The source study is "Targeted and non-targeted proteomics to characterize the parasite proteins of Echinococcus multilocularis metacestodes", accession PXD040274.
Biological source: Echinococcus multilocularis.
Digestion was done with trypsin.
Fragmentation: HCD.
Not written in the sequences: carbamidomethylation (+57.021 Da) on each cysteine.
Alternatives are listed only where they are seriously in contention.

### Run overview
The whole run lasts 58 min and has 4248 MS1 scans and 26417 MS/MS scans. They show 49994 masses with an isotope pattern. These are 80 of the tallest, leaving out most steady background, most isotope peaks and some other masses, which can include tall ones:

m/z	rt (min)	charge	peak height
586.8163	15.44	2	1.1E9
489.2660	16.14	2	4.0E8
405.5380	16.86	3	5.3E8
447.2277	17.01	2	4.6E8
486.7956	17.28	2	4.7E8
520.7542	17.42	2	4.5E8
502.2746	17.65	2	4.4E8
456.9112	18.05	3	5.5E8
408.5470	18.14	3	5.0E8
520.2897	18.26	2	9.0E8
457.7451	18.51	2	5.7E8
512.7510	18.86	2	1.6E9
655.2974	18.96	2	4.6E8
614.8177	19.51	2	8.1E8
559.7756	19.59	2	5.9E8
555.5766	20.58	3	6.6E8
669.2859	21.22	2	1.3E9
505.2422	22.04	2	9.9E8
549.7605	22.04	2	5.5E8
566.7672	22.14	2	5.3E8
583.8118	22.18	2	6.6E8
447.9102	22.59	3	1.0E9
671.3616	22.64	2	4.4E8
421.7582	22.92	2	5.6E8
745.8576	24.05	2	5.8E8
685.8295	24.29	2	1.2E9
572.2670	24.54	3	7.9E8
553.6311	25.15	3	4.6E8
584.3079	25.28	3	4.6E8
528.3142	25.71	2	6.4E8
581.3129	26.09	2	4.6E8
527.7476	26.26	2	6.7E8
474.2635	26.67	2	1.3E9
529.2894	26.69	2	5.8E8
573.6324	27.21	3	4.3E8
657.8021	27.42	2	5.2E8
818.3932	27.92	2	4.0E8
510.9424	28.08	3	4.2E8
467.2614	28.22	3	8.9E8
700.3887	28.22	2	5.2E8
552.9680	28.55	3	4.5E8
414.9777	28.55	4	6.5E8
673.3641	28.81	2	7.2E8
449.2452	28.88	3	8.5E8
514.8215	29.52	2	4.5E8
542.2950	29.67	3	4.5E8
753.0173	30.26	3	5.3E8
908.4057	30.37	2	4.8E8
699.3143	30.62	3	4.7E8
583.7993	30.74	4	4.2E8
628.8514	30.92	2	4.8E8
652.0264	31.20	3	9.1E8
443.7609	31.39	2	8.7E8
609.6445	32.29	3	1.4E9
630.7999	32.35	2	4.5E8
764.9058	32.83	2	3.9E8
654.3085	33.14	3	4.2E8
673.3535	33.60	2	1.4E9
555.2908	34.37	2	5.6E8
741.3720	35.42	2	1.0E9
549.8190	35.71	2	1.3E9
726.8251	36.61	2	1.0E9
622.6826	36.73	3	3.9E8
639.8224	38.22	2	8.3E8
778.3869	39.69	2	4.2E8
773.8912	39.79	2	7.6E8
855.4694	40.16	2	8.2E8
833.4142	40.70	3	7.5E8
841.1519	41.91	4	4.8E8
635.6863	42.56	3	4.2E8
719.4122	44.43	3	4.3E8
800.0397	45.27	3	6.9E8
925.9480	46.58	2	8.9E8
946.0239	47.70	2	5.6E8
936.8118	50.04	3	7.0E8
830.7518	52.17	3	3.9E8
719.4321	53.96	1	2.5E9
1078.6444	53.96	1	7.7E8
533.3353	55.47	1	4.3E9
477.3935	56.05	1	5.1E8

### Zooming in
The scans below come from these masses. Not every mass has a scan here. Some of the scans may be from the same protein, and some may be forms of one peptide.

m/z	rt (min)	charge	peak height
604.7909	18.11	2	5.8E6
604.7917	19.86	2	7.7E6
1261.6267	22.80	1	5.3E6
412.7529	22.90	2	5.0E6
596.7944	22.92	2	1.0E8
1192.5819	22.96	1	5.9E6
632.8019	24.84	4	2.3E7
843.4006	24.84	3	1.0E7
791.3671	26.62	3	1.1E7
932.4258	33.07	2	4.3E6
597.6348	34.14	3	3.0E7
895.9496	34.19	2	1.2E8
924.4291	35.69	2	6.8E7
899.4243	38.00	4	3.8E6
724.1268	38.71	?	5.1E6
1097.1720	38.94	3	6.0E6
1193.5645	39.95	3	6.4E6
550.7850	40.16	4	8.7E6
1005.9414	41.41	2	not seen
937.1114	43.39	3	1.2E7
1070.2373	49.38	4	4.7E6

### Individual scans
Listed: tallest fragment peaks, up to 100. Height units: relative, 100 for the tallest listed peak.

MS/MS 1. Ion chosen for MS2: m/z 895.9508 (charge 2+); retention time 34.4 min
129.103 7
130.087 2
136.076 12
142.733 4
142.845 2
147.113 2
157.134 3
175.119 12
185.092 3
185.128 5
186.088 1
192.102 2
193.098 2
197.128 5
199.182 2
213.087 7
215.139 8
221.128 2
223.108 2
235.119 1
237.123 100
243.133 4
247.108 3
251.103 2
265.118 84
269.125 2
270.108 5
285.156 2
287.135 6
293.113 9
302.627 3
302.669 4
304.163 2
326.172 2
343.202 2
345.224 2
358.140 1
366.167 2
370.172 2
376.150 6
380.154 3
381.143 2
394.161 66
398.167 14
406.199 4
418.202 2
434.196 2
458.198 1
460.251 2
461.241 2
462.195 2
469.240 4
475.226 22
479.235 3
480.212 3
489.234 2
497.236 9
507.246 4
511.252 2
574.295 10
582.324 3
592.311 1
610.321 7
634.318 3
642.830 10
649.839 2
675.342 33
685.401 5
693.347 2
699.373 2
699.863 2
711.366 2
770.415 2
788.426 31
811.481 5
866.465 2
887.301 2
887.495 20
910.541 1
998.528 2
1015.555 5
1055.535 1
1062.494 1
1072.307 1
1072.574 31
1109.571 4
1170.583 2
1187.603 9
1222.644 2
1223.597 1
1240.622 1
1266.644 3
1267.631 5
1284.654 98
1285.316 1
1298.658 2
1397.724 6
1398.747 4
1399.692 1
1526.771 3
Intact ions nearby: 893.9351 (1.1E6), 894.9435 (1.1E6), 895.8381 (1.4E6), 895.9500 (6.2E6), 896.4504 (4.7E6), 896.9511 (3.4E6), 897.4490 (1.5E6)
Leading candidate: TYELPDGQVITVGNER (confident, 99%)
Protein: Actin cytoplasmic A3 (EmuJ_000407200, A0A068XX95)
Fragment assignments: Imm-Y (136.076), y1 (175.119), internal-PD-CO (185.092), internal-GQ (186.088), internal-IT-H2O (197.128), internal-PD (213.087), internal-IT (215.139), a2 (237.123), internal-EL (243.133), b2-H2O (247.108), b2 (265.118), internal-PDG (270.108), internal-GQV (285.156), y2-NH3 (287.135), internal-YE (293.113), y2 (304.163), internal-LPD (326.172), a3 (366.167), b3-H2O (376.150), b3 (394.161), internal-PDGQ (398.167), internal-YEL (406.199), y3 (418.202), y4-NH3 (458.198), y4 (475.226), b4-H2O (489.234), internal-PDGQV (497.236), b4 (507.246), y5 (574.295), internal-PDGQVI (610.321), y12-NH3++ (634.318), y12++ (642.830), y6 (675.342), y13++ (699.373), y7-H2O (770.415), y7 (788.426), y8 (887.495), y9-NH3 (998.528), y9 (1015.555), y10 (1072.574), y11-NH3 (1170.583), y11 (1187.603), y12-H2O (1266.644), y12-NH3 (1267.631), y12 (1284.654), b12-H2O (1298.658), y14 (1526.771)

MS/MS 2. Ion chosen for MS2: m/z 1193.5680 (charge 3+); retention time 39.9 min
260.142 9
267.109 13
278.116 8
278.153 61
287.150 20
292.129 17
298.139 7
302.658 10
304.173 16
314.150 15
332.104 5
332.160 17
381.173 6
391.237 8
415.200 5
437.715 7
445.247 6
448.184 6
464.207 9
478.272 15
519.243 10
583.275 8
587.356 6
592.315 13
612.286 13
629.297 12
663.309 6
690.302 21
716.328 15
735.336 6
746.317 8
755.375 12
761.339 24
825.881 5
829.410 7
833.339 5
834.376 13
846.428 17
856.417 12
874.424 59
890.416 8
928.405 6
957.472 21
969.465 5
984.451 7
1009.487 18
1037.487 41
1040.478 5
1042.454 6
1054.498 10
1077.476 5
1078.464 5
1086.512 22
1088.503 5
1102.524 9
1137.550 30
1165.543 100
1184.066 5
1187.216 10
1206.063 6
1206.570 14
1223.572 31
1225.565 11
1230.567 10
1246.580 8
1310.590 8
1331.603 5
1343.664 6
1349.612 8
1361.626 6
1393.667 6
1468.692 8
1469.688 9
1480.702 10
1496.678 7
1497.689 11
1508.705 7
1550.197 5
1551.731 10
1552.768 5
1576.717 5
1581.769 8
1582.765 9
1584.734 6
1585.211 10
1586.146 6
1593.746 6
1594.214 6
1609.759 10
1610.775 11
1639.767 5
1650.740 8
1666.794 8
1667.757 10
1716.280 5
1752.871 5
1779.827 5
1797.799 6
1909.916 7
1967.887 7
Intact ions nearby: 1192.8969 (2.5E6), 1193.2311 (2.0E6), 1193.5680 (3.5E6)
Leading candidate: FRCPEALYQPSFLGLECN(deam)GIHETTYNSIMK selected as M+2 (likely, 70%); alternatively FRCPEALYQPSFLGLECNGIHETTYNSIMK selected as M+3 (unlikely, 20%)
The extra dalton could be deamidation or an isotope peak.
Protein: Actin cytoplasmic A3 (EmuJ_000407200, A0A068XX95)
Fragment assignments (best match): y2-H2O (260.142), internal-HE (267.109), y2 (278.153), b2-NH3 (287.150), internal-YQ (292.129), internal-PEA (298.139), b2 (304.173), internal-PSF-H2O (314.150), internal-PSF (332.160), b6++ (381.173), y3 (391.237), b7++ (437.715), internal-PSFL (445.247), b3 (464.207), y4 (478.272), b8++ (519.243), b9++ (583.275), y5 (592.315), y10++ (612.286), b5 (690.302), y6 (755.375), b6 (761.339), y14-H2O++ (825.881), a7 (846.428), y7 (856.417), b7 (874.424), y8 (957.472), y17++ (984.451), a8 (1009.487), b8 (1037.487), y9 (1086.512), a9 (1137.550), b9 (1165.543), precursor-NH3+++ (1187.216), y21++ (1206.570), y10 (1223.572), b22++ (1310.590), b11-H2O (1331.603), b11 (1349.612), y12 (1393.667), a12 (1468.692), a12 M+1 (1469.688), b12 (1496.678), b12 M+1 (1497.689), y13 (1508.705), b26++ (1550.197), b27-H2O++ (1584.734), b27-NH3++ (1585.211), b27++ (1593.746), b13 (1609.759), b13 M+1 (1610.775), y14-H2O (1650.740), b14 (1666.794), y15 (1797.799), y17 (1967.887)

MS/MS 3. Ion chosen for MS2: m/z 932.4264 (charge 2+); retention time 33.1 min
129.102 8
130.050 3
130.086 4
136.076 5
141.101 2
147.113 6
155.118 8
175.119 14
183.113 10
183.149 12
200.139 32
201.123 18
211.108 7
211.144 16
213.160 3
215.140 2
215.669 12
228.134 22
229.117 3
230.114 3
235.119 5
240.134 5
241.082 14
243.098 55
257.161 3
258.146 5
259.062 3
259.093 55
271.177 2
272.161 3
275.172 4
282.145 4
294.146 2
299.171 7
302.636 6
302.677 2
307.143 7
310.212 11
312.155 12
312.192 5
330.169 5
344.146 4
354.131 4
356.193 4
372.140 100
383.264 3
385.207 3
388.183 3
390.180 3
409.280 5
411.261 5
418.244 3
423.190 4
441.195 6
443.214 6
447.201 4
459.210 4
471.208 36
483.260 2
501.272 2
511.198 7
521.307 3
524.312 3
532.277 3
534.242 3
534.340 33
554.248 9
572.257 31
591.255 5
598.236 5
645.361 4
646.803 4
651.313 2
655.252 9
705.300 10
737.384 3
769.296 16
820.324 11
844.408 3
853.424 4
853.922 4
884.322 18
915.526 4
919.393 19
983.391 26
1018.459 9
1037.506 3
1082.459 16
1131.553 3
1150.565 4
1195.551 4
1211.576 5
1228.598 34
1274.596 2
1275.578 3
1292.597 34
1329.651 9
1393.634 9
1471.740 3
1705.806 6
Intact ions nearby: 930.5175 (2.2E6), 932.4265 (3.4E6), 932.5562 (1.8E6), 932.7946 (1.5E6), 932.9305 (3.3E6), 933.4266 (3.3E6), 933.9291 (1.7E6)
Leading candidate: (ac)-AEEVTPLVVDNGSGM(ox)CK (confident, 99%)
Protein: Actin cytoplasmic A3 (EmuJ_000407200, A0A068XX95)
Fragment assignments: y1-H2O (129.102), y1-NH3 (130.086), y1 (147.113), internal-VT-H2O (183.113), internal-PL-CO (183.149), internal-VT (201.123), internal-EV-H2O (211.108), internal-PL (211.144), internal-LV (213.160), internal-EV (229.117), internal-EE-H2O (241.082), b2 (243.098), internal-EE (259.093), y2 (307.143), internal-PLV (310.212), internal-TPL (312.192), a3 (344.146), b3-H2O (354.131), b3 (372.140), y3-CH4SO (390.180), internal-PLVV (409.280), internal-VTPL (411.261), a4 (443.214), y4-CH4SO (447.201), internal-EEVT (459.210), b4 (471.208), y4 (511.198), b5-H2O (554.248), b5 (572.257), y6-CH4SO (591.255), y5 (598.236), y12++ (646.803), y6 (655.252), y7-CH4SO (705.300), y7 (769.296), y8-CH4SO (820.324), y8 (884.322), y9-CH4SO (919.393), y9 (983.391), y10-CH4SO (1018.459), y10 (1082.459), y11-CH4SO (1131.553), y11 (1195.551), y12-CH4SO (1228.598), y12-H2O (1274.596), y12-NH3 (1275.578), y12 (1292.597), y13-CH4SO (1329.651), y13 (1393.634)

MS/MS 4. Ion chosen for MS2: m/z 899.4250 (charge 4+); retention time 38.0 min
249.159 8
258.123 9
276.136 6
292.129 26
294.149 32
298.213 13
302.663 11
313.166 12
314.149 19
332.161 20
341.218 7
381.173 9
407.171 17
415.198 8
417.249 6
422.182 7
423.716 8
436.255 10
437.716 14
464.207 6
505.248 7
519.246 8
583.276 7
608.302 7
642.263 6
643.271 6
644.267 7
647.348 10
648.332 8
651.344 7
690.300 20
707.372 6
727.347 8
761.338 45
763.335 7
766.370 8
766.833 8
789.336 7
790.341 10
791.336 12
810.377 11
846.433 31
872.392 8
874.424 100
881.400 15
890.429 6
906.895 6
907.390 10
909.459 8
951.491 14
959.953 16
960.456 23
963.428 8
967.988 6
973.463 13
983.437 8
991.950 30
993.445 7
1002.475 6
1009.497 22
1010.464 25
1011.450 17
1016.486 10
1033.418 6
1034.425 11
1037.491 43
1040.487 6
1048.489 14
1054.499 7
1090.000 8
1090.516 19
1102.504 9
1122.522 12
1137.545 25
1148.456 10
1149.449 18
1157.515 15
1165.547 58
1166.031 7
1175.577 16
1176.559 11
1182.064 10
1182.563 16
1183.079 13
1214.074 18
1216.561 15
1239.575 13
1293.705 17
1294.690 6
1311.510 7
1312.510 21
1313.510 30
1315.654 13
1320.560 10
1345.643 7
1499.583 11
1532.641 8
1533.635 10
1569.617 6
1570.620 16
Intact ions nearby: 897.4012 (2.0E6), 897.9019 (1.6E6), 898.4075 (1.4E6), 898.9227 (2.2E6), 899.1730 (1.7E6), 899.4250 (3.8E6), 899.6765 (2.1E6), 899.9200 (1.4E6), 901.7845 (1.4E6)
Leading candidate: FRCPEALYQPSFLGLECNGIHETTYNSIM(ox)K selected as M+3 (confident, 99%)
Protein: Actin cytoplasmic A3 (EmuJ_000407200, A0A068XX95)
Fragment assignments: y2-H2O (276.136), y2 (294.149), internal-PSF-H2O (314.149), internal-PSF (332.161), b6++ (381.173), b7++ (437.716), b3 (464.207), b8++ (519.246), b9++ (583.276), y5 (608.302), b5 (690.300), y6-CH4SO (707.372), b6 (761.338), a7 (846.433), b7 (874.424), y15++ (906.895), y15++ M+1 (907.390), y17-CH4SO++ (959.953), y17-CH4SO++ M+1 (960.456), y16++ (963.428), y8 (973.463), y17-NH3++ (983.437), y17++ (991.950), a8 (1009.497), y18-CH4SO++ (1016.486), b8 (1037.491), y18++ (1048.489), y9 (1102.504), a9 (1137.545), b9 (1165.547), y21-CH4SO++ (1182.064), y21-CH4SO++ M+1 (1182.563), y21++ (1214.074), y10 (1239.575)

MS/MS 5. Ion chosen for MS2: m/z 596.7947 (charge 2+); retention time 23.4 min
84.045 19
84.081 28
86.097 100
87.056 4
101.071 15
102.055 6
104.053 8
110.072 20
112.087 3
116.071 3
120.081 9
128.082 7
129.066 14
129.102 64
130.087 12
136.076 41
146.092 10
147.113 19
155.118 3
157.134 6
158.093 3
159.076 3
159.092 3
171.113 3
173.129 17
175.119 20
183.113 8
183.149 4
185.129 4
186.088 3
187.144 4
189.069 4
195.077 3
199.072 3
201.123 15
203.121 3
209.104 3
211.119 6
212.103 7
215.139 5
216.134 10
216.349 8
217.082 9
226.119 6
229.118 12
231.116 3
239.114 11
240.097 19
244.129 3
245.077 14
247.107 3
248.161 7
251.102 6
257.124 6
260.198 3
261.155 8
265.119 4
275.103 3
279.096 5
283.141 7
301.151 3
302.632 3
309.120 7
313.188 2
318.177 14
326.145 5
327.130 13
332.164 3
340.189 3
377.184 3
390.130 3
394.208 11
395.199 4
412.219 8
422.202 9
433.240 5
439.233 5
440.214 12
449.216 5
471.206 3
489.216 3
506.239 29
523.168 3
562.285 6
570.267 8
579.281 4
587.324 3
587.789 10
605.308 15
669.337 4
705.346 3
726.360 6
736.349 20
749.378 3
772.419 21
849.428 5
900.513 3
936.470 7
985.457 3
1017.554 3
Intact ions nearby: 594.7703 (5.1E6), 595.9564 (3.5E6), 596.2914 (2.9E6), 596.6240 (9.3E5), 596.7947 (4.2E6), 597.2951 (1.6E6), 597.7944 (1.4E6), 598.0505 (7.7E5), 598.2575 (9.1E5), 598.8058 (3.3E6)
Leading candidate: QQSIMVGMGNK (confident, 99%)
Protein: Actin cytoplasmic A3 (EmuJ_000407200, A0A068XX95)
Fragment assignments: Imm-Q-NH3 (84.045), Imm-K-NH3 (84.081), Imm-L/I (86.097), Imm-N (87.056), a1 (101.071), Imm-M (104.053), y1-H2O (129.102), y1-NH3 (130.087), y1 (147.113), b2-H2O (239.114), b2-NH3 (240.097), y2-NH3 (244.129), b2 (257.124), y2 (261.155), y3-NH3 (301.151), y3 (318.177), b3-H2O (326.145), b3-NH3 (327.130), internal-SIM (332.164), b4-H2O (439.233), b4-NH3 (440.214), y4 (449.216), y5-NH3 (489.216), y5 (506.239), b5-H2O (570.267), precursor-H2O++ (587.789), y6 (605.308), b6-H2O (669.337), b7-H2O (726.360), y7 (736.349), y8 (849.428), y9 (936.470)
Looks chimeric with: IDEYDYSKPIEGQTK [z=3] - b2 (229.118), y2 (248.161), y4 (433.240), y5 (562.285), y7 (772.419), y8 (900.513)

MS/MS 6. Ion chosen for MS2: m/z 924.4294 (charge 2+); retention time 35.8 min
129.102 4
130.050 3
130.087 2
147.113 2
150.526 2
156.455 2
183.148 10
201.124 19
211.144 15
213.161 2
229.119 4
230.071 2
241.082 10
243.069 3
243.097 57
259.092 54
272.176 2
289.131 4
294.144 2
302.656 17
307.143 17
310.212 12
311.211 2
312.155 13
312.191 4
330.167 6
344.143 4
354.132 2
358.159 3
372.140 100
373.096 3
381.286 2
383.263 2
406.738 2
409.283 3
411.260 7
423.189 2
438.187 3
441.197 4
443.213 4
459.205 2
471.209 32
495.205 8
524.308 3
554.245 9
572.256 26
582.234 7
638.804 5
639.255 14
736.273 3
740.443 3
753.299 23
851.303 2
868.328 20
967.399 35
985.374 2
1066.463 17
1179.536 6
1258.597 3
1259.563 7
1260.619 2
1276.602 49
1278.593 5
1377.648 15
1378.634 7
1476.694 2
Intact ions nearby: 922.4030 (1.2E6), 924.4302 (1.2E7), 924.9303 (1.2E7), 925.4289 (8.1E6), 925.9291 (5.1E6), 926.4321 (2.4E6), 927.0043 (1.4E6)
Relative to scan 3, this peptide measures about 15.99 Da lighter. The peaks in common include that scan's b2, b3, b4, b5, y1 and y2. Shifted by that mass: scan 3's y4 to 495.205, y5 to 582.234, y6 to 639.255, y7 to 753.299, y8 to 868.328.
Leading candidate: (ac)-AEEVTPLVVDNGSGMCK (confident, 99%)
Protein: Actin cytoplasmic A3 (EmuJ_000407200, A0A068XX95)
Fragment assignments: y1-H2O (129.102), y1-NH3 (130.087), y1 (147.113), internal-PL-CO (183.148), internal-VT (201.124), internal-PL (211.144), internal-LV (213.161), internal-EV (229.119), internal-EE-H2O (241.082), b2 (243.097), internal-EE (259.092), y2-H2O (289.131), y2 (307.143), internal-PLV (310.212), internal-EVT-H2O (312.155), internal-TPL (312.191), internal-EVT (330.167), a3 (344.143), b3-H2O (354.132), internal-EEV (358.159), b3 (372.140), internal-PLVV (409.283), internal-VTPL (411.260), y3 (438.187), a4 (443.213), internal-EEVT (459.205), b4 (471.209), y4 (495.205), internal-PLVVD (524.308), b5-H2O (554.245), b5 (572.256), y5 (582.234), y12++ (638.804), y6 (639.255), y7-NH3 (736.273), y7 (753.299), y8-NH3 (851.303), y8 (868.328), y9 (967.399), y10 (1066.463), y12-H2O (1258.597), y12-NH3 (1259.563), y12 (1276.602), y13 (1377.648)

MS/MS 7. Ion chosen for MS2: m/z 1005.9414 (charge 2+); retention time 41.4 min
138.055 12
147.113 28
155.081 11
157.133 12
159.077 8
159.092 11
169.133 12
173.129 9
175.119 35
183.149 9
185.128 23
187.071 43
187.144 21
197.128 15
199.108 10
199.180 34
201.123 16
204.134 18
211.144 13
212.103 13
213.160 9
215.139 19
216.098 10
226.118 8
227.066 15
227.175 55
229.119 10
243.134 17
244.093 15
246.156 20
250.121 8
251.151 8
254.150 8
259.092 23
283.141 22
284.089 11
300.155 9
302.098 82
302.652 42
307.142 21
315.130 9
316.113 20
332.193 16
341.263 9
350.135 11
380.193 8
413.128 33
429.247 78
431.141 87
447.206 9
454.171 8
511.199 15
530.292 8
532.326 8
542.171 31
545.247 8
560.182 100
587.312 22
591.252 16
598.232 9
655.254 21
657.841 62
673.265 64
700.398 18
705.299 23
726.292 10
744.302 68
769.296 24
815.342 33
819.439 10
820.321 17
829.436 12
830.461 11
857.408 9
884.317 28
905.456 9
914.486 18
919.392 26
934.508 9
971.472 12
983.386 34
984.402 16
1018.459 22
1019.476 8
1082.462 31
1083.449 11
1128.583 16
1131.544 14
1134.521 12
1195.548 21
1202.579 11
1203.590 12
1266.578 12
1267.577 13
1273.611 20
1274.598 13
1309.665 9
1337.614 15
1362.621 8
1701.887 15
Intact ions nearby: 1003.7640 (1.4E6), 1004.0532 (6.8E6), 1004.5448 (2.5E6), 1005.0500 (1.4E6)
Relative to scan 3, the neutral mass is about 147.03 Da heavier. Recurring here: that scan's y4, y5, y6, y7, y8, y9, y10 and y11.
Leading candidate: (ac)-M(ox)AEEVTPLVVDNGSGM(ox)CK (probable, 90%)
Protein: Actin cytoplasmic A3 (EmuJ_000407200, A0A068XX95)
Fragment assignments: y1 (147.113), y2 (307.142), y3 (454.171), y4 (511.199), y6-CH4SO (591.252), y5 (598.232), y6 (655.254), y7-CH4SO (705.299), y7 (769.296), y8-CH4SO (820.321), y8 (884.317), y9-CH4SO (919.392), y9 (983.386), y10-CH4SO (1018.459), y10 (1082.462), y11-CH4SO (1131.544), y11 (1195.548), y12-H2O (1274.598)

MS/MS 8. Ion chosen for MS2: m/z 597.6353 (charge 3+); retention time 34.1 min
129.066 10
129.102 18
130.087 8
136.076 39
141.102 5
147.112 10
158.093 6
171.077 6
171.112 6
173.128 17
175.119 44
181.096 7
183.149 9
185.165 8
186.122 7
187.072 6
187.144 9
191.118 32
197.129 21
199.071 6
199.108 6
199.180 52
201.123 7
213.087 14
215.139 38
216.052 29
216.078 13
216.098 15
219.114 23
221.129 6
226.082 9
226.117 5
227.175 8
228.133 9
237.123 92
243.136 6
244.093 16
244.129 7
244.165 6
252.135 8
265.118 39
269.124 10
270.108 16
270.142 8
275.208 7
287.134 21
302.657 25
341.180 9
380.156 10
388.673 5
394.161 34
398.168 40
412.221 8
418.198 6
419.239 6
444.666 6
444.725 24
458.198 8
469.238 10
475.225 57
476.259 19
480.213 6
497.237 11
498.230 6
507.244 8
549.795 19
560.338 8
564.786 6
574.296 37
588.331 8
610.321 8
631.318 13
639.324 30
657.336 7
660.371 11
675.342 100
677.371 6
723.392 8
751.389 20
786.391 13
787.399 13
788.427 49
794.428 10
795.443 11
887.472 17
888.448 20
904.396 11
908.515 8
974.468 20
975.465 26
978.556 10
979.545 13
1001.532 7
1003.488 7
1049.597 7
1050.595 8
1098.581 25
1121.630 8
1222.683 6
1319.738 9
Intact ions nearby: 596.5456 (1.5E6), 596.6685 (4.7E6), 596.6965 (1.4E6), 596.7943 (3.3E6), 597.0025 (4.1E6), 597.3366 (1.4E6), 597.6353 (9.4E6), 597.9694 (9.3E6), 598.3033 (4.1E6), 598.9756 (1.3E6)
Same neutral mass as scan 1, in a different charge state and at about the same time. Shared peaks include that scan's b3, b4, y1, y3, y4, y5, y6 and y7.
Leading candidate: TYELPDGQVITVGNER (confident, 99%)
Protein: Actin cytoplasmic A3 (EmuJ_000407200, A0A068XX95)
Fragment assignments: Imm-Y (136.076), y1-NH3 (158.093), y1 (175.119), a2 (237.123), b2 (265.118), internal-PDG (270.108), y2-NH3 (287.134), b3 (394.161), internal-PDGQ (398.168), y3 (418.198), y4-NH3 (458.198), y4 (475.225), internal-PDGQV (497.237), b4 (507.244), y5 (574.296), internal-PDGQVI (610.321), y6-H2O (657.336), y6 (675.342), y7 (788.427), b8 (904.396)

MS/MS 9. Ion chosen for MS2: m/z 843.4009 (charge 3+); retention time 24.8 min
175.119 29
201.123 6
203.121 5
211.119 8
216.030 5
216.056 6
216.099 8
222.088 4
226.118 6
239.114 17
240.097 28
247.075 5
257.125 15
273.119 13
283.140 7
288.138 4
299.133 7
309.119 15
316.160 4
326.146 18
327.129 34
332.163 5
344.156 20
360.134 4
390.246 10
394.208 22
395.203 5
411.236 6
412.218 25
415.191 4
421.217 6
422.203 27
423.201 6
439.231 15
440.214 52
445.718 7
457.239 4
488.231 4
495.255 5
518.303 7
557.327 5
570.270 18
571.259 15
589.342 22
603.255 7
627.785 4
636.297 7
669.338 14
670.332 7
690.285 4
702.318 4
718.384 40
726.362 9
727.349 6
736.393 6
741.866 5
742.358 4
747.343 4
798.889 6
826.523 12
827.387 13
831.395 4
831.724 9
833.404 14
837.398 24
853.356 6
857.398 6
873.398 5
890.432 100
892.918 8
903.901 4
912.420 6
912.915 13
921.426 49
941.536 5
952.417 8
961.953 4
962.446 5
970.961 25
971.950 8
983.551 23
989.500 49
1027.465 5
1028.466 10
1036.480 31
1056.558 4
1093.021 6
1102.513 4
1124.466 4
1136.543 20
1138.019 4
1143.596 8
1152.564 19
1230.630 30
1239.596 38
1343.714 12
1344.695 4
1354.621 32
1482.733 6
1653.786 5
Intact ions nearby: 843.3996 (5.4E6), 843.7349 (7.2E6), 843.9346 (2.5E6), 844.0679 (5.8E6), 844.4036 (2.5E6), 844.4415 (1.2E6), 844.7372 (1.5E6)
Against scan 5, the neutral mass is about 1335.61 Da heavier. Recurring here: that scan's b2. Moved by the same mass: that scan's y1 to 1482.733 (y13 here), y3 to 1653.786 (y15 here).
Leading candidate: QQSIMVGMGNKDSYVGDEAQSKR (confident, 99%)
Protein: Actin cytoplasmic A3 (EmuJ_000407200, A0A068XX95)
Fragment assignments: y1 (175.119), internal-SI (201.123), b2-H2O (239.114), b2-NH3 (240.097), b2 (257.125), internal-MVG (288.138), a3 (316.160), b3-H2O (326.146), b3-NH3 (327.129), internal-SIM (332.163), b3 (344.156), internal-GMGN (360.134), y3 (390.246), internal-GNKD (415.191), b4-H2O (439.231), b4-NH3 (440.214), y8++ (445.718), b4 (457.239), y9++ (495.255), y4 (518.303), b5-H2O (570.270), b5-NH3 (571.259), y5 (589.342), b12-H2O++ (636.297), b6-H2O (669.338), y6 (718.384), b7-H2O (726.362), b7-NH3 (727.349), y13++ (741.866), y14++ (798.889), y15++ (827.387), y7 (833.404), precursor-H2O+++ (837.398), b8-H2O (857.398), y8-NH3 (873.398), y8 (890.432), y16++ (892.918), y17-H2O++ (912.420), y17-NH3++ (912.915), y17++ (921.426), y18-H2O++ (961.953), y18-NH3++ (962.446), y18++ (970.961), y9 (989.500), y19-H2O++ (1027.465), b10-H2O (1028.466), y19++ (1036.480), y20++ (1093.021), y21++ (1136.543), y10 (1152.564), y11 (1239.596), y12 (1354.621), y13 (1482.733), y15 (1653.786)
Looks chimeric with: TNGAISSDDIRPALEK [z=2] - b2 (216.099), b3 (273.119), y5 (557.327), y8 (941.536), y10 (1143.596), y11 (1230.630), y12 (1343.714)

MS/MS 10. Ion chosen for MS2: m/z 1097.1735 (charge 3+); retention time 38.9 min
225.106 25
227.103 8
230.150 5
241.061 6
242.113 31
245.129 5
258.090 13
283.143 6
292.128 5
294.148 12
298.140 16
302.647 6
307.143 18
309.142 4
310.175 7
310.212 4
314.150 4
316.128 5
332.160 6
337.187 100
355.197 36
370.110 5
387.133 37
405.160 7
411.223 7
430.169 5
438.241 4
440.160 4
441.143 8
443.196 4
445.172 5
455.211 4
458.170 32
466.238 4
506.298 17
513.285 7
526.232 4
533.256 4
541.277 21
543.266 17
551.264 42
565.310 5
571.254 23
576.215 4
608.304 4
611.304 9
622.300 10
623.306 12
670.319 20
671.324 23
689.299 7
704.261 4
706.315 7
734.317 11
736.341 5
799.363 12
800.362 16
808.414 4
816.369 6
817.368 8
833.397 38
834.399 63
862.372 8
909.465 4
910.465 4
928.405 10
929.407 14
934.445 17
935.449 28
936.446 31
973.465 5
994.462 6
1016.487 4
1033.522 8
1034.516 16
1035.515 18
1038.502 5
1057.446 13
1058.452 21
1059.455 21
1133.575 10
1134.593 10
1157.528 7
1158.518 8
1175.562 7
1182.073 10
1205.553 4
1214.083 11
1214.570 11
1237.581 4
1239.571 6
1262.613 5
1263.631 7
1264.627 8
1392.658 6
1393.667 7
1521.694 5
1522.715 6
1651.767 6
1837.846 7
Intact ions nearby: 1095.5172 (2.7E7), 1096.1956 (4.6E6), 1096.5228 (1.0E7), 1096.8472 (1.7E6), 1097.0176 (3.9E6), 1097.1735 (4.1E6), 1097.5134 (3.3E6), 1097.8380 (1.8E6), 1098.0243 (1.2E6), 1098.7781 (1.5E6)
Leading candidate: CPEALYQPSFLGLECNGIHETTYNSIM(ox)K selected as M+1 (likely, 80%); alternatively CPEALYQPSFLGLECN(deam)GIHETTYNSIM(ox)K (unlikely, 5%)
The extra dalton could be deamidation or an isotope peak.
Protein: Actin cytoplasmic A3 (EmuJ_000407200, A0A068XX95)
Fragment assignments (best match): y2-CH4SO (230.150), b2 (258.090), y2 (294.148), b3 (387.133), b4-H2O (440.160), b4 (458.170), b5 (571.254), y5 (608.304), b6 (734.317), y7-CH4SO (808.414), b7 (862.372), y8-CH4SO (909.465), y8-CH4SO M+1 (910.465), y8 (973.465), y9-CH4SO (1038.502), b20++ (1158.518), y10-CH4SO (1175.562), y21-CH4SO++ (1182.073), y21-NH3++ (1205.553), y21++ (1214.083), y10 (1239.571), y12-NH3 (1392.658), y12-NH3 M+1 (1393.667)

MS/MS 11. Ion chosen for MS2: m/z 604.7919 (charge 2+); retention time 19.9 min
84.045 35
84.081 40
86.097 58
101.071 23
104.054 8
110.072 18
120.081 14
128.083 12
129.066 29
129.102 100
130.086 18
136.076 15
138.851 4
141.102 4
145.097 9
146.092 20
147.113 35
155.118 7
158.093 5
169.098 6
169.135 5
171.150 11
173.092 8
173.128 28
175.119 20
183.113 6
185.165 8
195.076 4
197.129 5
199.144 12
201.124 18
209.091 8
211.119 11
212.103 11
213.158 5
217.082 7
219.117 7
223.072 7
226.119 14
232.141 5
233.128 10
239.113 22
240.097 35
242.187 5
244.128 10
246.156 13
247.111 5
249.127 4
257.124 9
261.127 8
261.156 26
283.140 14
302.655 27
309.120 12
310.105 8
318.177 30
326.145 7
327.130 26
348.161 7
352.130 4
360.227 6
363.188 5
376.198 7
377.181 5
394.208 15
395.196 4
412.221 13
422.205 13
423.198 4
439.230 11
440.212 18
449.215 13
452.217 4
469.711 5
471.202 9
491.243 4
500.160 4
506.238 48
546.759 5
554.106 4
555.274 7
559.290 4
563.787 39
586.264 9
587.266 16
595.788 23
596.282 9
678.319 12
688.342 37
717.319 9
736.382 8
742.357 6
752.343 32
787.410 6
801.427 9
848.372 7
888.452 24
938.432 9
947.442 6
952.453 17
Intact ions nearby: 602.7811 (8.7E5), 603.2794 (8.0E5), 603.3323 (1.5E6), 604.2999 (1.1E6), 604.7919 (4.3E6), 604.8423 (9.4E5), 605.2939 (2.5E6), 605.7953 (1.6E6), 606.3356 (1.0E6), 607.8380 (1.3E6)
Relative to scan 5, this peptide measures about 15.99 Da heavier. The peaks in common include scan 5's b2, y1, y2, y3, y4 and y5. Moved by the same mass: scan 5's y7 to 752.343, y9 to 952.453.
Leading candidate: QQSIM(ox)VGMGNK (confident, 99%)
Protein: Actin cytoplasmic A3 (EmuJ_000407200, A0A068XX95)
Fragment assignments: Imm-Q-NH3 (84.045), Imm-K-NH3 (84.081), Imm-L/I (86.097), a1 (101.071), Imm-M (104.054), y1-H2O (129.102), y1-NH3 (130.086), y1 (147.113), b2-H2O (239.113), b2-NH3 (240.097), y2-NH3 (244.128), b2 (257.124), y2 (261.156), y3 (318.177), b3-H2O (326.145), b3-NH3 (327.130), internal-SIM(ox) (348.161), b4-H2O (439.230), b4-NH3 (440.212), y4 (449.215), y5 (506.238), b5-H2O (586.264), precursor-H2O++ (595.788), precursor-NH3++ (596.282), y7-CH4SO (688.342), b7-H2O (742.357), y7 (752.343), y8-CH4SO (801.427), y9 (952.453)

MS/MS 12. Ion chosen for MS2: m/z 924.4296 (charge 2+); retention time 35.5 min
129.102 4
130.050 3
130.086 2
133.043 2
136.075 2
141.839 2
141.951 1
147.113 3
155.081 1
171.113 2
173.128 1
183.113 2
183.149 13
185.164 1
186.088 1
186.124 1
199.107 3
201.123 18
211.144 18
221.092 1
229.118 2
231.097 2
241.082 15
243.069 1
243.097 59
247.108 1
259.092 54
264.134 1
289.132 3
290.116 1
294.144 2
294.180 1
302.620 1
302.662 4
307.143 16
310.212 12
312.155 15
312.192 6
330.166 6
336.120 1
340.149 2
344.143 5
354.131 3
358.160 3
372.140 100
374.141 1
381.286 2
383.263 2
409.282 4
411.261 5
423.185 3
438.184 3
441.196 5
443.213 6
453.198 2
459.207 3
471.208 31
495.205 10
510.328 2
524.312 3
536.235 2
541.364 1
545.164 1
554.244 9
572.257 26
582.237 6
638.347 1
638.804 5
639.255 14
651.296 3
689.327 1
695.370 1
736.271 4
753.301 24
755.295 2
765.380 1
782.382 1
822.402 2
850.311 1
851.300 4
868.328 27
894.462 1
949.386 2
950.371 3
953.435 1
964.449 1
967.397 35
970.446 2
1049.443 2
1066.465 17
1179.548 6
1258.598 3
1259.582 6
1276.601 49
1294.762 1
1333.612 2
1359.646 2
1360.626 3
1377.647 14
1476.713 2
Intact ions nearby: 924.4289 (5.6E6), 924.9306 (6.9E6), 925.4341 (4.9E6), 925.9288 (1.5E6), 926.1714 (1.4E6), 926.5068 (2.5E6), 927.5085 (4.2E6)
Same precursor as scan 6 and at about the same time. Shared peaks include scan 6's y6, y7, y8, y9, y10, y12, y12++ and y13.
Leading candidate: (ac)-AEEVTPLVVDNGSGMCK (confident, 99%)
Protein: Actin cytoplasmic A3 (EmuJ_000407200, A0A068XX95)
Fragment assignments: y1-H2O (129.102), y1-NH3 (130.086), Imm-C(cam) (133.043), y1 (147.113), internal-TP-CO (171.113), internal-VT-CO (173.128), internal-VT-H2O (183.113), internal-PL-CO (183.149), internal-TP (199.107), internal-VT (201.123), internal-PL (211.144), internal-EV (229.118), internal-EE-CO (231.097), internal-EE-H2O (241.082), b2 (243.097), internal-EE (259.092), y2-H2O (289.132), y2-NH3 (290.116), internal-TPL-H2O (294.180), y2 (307.143), internal-PLV (310.212), internal-EVT-H2O (312.155), internal-TPL (312.192), internal-EVT (330.166), internal-EEV-H2O (340.149), a3 (344.143), b3-H2O (354.131), internal-EEV (358.160), b3 (372.140), internal-PLVV (409.282), internal-VTPL (411.261), y3 (438.184), a4 (443.213), b4-H2O (453.198), internal-EEVT (459.207), b4 (471.208), y4 (495.205), b5-H2O (554.244), b5 (572.257), y5 (582.237), internal-PLVVDN (638.347), y12++ (638.804), y6 (639.255), b6-H2O (651.296), y13++ (689.327), y7-NH3 (736.271), y7 (753.301), y8-H2O (850.311), y8-NH3 (851.300), y8 (868.328), y9-H2O (949.386), y9-NH3 (950.371), y9 (967.397), y10-NH3 (1049.443), y10 (1066.465), y11 (1179.548), y12-H2O (1258.598), y12-NH3 (1259.582), y12 (1276.601), y13-H2O (1359.646), y13-NH3 (1360.626), y13 (1377.647), y14 (1476.713)

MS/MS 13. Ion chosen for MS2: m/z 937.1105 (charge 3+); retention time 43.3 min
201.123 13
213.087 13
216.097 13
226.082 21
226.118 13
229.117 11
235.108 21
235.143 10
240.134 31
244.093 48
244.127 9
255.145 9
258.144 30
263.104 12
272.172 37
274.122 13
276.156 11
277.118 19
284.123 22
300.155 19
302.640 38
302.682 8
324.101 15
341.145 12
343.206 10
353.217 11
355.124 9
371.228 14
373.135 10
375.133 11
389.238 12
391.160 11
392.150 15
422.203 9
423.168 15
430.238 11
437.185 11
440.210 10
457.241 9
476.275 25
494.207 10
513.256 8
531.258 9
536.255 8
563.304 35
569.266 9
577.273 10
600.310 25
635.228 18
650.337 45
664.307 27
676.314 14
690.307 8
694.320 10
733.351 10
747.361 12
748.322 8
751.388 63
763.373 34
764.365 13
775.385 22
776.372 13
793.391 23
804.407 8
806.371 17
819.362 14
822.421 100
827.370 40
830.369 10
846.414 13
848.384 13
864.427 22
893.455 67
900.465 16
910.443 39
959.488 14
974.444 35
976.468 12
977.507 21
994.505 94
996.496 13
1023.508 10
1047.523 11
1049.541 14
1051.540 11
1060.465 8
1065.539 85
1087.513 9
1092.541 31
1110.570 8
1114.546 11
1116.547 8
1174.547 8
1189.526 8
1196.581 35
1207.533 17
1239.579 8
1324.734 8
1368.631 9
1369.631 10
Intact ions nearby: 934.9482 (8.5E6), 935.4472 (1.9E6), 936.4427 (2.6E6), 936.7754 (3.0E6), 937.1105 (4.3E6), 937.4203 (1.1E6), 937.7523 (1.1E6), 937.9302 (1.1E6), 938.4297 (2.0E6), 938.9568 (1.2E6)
Leading candidate: EKLCYVALDFENEMATAATSSSLEK selected as M+2 (confident, 99%)
Protein: Actin cytoplasmic A3 (EmuJ_000407200, A0A068XX95)
Fragment assignments: internal-SL (201.123), internal-EN-CO (216.097), internal-EN-H2O (226.082), internal-ATA-H2O (226.118), internal-LD (229.117), internal-DF-CO (235.108), b2-H2O (240.134), internal-EN (244.093), internal-ATA (244.127), b2 (258.144), internal-DF (263.104), internal-LC (274.122), y2 (276.156), internal-FE (277.118), internal-ALD (300.155), internal-CY (324.101), b3-H2O (353.217), internal-ENE-H2O (355.124), b3 (371.228), internal-ENE (373.135), internal-NEM (375.133), y3 (389.238), internal-FEN (391.160), internal-CYV (423.168), internal-LCY (437.185), y4 (476.275), internal-CYVA (494.207), b4-H2O (513.256), b4 (531.258), internal-LCYV (536.255), y5 (563.304), y6 (650.337), b5-H2O (676.314), b5 (694.320), y7 (751.388), b6-H2O (775.385), b6-NH3 (776.372), b6 (793.391), y8-H2O (804.407), b13++ (806.371), y8 (822.421), b7-H2O (846.414), b7 (864.427), y9 (893.455), b8-H2O (959.488), b8 (977.507), y10 (994.505), y11-H2O (1047.523), y11 (1065.539), b9 (1092.541), y12 (1196.581), b11 (1368.631), b11 M+1 (1369.631)

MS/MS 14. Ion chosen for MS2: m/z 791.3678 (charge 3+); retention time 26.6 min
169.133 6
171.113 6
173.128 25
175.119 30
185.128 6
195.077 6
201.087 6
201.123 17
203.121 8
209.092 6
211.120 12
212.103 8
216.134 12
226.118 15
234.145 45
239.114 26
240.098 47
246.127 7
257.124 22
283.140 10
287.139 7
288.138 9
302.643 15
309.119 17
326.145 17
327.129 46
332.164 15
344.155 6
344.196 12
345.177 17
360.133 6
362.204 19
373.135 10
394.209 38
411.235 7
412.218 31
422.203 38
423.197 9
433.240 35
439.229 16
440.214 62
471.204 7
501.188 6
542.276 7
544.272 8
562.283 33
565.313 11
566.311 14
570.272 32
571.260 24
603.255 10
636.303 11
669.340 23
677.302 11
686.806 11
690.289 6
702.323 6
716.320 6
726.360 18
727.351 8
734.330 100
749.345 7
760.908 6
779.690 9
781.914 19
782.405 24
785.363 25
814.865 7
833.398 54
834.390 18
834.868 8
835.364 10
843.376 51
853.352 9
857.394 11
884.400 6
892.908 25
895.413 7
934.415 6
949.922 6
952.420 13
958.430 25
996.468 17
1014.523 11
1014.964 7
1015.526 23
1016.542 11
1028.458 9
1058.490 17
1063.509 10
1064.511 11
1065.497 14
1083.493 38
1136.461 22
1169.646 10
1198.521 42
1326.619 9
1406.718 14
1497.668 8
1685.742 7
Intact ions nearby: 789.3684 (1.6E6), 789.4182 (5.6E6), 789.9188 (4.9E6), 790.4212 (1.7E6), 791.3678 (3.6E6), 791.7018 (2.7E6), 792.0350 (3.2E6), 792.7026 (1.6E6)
Against scan 9, the neutral mass is about 156.10 Da lighter. The peaks in common include that scan's b2 and b3. Shifted by that mass: that scan's y3 to 234.145 (y2 here), y4 to 362.204 (y3 here), y5 to 433.240 (y4 here), y6 to 562.283 (y5 here), y7 to 677.302 (y6 here).
Leading candidate: QQSIMVGMGNKDSYVGDEAQSK (confident, 99%)
Protein: Actin cytoplasmic A3 (EmuJ_000407200, A0A068XX95)
Fragment assignments: internal-SI-CO (173.128), internal-EA (201.087), internal-SI (201.123), y2-H2O (216.134), y2 (234.145), b2-H2O (239.114), b2-NH3 (240.098), b2 (257.124), internal-MVG (288.138), b3-H2O (326.145), b3-NH3 (327.129), internal-SIM (332.164), b3 (344.155), y3-H2O (344.196), y3-NH3 (345.177), internal-GMGN (360.133), y3 (362.204), internal-GDEA (373.135), y4 (433.240), b4-H2O (439.229), b4-NH3 (440.214), y5-H2O (544.272), y5 (562.283), b5-H2O (570.272), b5-NH3 (571.260), b12-H2O++ (636.303), b6-H2O (669.340), y6 (677.302), y7-H2O (716.320), b7-H2O (726.360), b7-NH3 (727.351), y7 (734.330), y14++ (749.345), precursor-H2O+++ (785.363), y15++ (814.865), y8 (833.398), y16-NH3++ (834.868), y16-NH3++ M+1 (835.364), y16++ (843.376), b8-H2O (857.394), y17-NH3++ (884.400), y17++ (892.908), y18-NH3++ (949.922), y18++ (958.430), y9 (996.468), y19++ (1014.964), b10-H2O (1028.458), y20++ (1058.490), y10 (1083.493), y11 (1198.521), y12 (1326.619), y14 (1497.668), y16 (1685.742)

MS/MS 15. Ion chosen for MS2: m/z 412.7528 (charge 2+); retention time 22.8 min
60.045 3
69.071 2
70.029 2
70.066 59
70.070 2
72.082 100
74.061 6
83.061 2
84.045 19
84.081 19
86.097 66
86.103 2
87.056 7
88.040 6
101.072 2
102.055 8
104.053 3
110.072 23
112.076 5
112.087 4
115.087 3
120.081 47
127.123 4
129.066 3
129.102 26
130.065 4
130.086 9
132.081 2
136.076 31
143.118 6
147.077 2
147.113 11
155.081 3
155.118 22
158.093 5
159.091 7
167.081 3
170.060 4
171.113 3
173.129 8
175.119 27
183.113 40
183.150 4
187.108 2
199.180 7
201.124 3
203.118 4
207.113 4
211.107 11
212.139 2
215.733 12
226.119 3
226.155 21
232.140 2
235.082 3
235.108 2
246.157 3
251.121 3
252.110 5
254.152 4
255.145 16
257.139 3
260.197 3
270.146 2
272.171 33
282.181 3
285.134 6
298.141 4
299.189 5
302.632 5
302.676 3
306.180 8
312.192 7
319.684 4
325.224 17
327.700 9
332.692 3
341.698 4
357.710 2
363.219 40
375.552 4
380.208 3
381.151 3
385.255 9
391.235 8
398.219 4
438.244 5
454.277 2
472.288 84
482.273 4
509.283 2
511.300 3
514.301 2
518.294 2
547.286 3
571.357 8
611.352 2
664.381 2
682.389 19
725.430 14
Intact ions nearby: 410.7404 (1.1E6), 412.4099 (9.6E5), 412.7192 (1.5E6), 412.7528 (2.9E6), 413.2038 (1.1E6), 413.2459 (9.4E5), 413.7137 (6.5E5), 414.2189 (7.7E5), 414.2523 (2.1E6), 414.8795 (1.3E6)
Leading candidate: SLAPALPR (probable, 90%)
Protein: Proteasome associated protein ECM29 (A0A068Y9G8)
Fragment assignments: a1 (60.045), Imm-P (70.066), Imm-L/I (86.097), Imm-R-NH3 (112.087), y1-NH3 (158.093), a2 (173.129), y1 (175.119), b2-H2O (183.113), b2 (201.124), b3-H2O (254.152), y2-NH3 (255.145), y2 (272.171), internal-LAP (282.181), y3 (385.255)

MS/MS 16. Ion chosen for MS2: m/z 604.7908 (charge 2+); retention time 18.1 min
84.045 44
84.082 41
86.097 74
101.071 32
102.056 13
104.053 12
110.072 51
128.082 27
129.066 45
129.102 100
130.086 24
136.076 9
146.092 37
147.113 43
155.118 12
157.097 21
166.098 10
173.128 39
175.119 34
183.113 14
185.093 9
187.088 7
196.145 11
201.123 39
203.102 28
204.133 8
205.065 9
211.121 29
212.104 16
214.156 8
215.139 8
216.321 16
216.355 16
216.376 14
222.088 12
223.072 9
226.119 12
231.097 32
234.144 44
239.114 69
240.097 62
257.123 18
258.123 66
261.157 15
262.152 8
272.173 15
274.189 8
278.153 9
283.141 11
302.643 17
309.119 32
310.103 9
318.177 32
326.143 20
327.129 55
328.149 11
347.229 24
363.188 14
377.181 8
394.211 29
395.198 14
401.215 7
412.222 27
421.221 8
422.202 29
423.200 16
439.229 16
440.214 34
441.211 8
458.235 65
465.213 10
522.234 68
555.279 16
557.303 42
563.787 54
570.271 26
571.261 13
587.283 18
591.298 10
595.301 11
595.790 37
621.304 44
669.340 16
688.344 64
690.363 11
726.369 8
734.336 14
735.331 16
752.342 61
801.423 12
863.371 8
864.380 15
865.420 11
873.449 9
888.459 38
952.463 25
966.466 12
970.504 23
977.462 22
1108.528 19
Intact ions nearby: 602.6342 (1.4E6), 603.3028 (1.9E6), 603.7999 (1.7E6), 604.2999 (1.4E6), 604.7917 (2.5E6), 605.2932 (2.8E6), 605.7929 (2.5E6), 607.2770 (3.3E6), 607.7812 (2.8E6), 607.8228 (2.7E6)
Same precursor as scan 11, but 2 min earlier. A modification may sit on another residue here, which would move the fragments between the two sites. Recurring here: that scan's b2, y1, y2, y3, y7 and y9.
Leading candidate: QQSIMVGM(ox)GNK (confident, 99%)
Protein: Actin cytoplasmic A3 (EmuJ_000407200, A0A068XX95)
Fragment assignments: Imm-Q-NH3 (84.045), Imm-K-NH3 (84.082), Imm-L/I (86.097), a1 (101.071), Imm-M (104.053), y1-H2O (129.102), y1-NH3 (130.086), y1 (147.113), b2-H2O (239.114), b2-NH3 (240.097), b2 (257.123), y2 (261.157), y6-NH3++ (302.643), y3 (318.177), b3-H2O (326.143), b3-NH3 (327.129), y4-CH4SO (401.215), b4-H2O (439.229), b4-NH3 (440.214), y5-CH4SO (458.235), y4 (465.213), y5 (522.234), y6-CH4SO (557.303), b5-H2O (570.271), b5-NH3 (571.261), precursor-H2O++ (595.790), y6 (621.304), b6-H2O (669.340), y7-CH4SO (688.344), b7-H2O (726.369), y7 (752.342), y8-CH4SO (801.423), y8 (865.420), y9-CH4SO (888.459), y9 (952.463)

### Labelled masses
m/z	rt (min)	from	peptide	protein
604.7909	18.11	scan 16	QQSIMVGM(ox)GNK	Actin cytoplasmic A3 (A0A068XX95)
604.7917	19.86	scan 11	QQSIM(ox)VGMGNK	Actin cytoplasmic A3 (A0A068XX95)
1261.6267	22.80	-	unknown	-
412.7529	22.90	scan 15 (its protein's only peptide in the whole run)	SLAPALPR	Proteasome associated protein ECM29 (A0A068Y9G8) (rests on one peptide)
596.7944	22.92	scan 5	QQSIMVGMGNK	Actin cytoplasmic A3 (A0A068XX95)
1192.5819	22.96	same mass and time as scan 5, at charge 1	QQSIMVGMGNK	Actin cytoplasmic A3 (A0A068XX95)
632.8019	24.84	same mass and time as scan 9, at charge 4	QQSIMVGMGNKDSYVGDEAQSKR	Actin cytoplasmic A3 (A0A068XX95)
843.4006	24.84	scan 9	QQSIMVGMGNKDSYVGDEAQSKR	Actin cytoplasmic A3 (A0A068XX95)
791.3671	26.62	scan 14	QQSIMVGMGNKDSYVGDEAQSK	Actin cytoplasmic A3 (A0A068XX95)
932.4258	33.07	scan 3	(ac)-AEEVTPLVVDNGSGM(ox)CK	Actin cytoplasmic A3 (A0A068XX95)
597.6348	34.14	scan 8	TYELPDGQVITVGNER	Actin cytoplasmic A3 (A0A068XX95)
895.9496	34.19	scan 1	TYELPDGQVITVGNER	Actin cytoplasmic A3 (A0A068XX95)
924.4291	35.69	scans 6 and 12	(ac)-AEEVTPLVVDNGSGMCK	Actin cytoplasmic A3 (A0A068XX95)
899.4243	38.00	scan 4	FRCPEALYQPSFLGLECNGIHETTYNSIM(ox)K selected as M+3	Actin cytoplasmic A3 (A0A068XX95)
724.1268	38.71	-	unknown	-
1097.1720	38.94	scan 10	CPEALYQPSFLGLECNGIHETTYNSIM(ox)K selected as M+1 (uncertain)	Actin cytoplasmic A3 (A0A068XX95)
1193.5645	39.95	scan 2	FRCPEALYQPSFLGLECN(deam)GIHETTYNSIMK selected as M+2 (uncertain)	Actin cytoplasmic A3 (A0A068XX95)
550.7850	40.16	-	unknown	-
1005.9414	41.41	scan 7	(ac)-M(ox)AEEVTPLVVDNGSGM(ox)CK	Actin cytoplasmic A3 (A0A068XX95)
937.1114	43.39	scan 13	EKLCYVALDFENEMATAATSSSLEK selected as M+2	Actin cytoplasmic A3 (A0A068XX95)
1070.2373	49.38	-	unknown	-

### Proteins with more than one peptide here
- Scans 1, 2, 3, 4, 5, 6, 7, 8, 9, 10, 11, 12, 13, 14 and 16: 9 peptides of Actin cytoplasmic A3 (EmuJ_000407200, A0A068XX95). These scans cover residues 1-18, 40-62 and 214-284 of its 375 residues.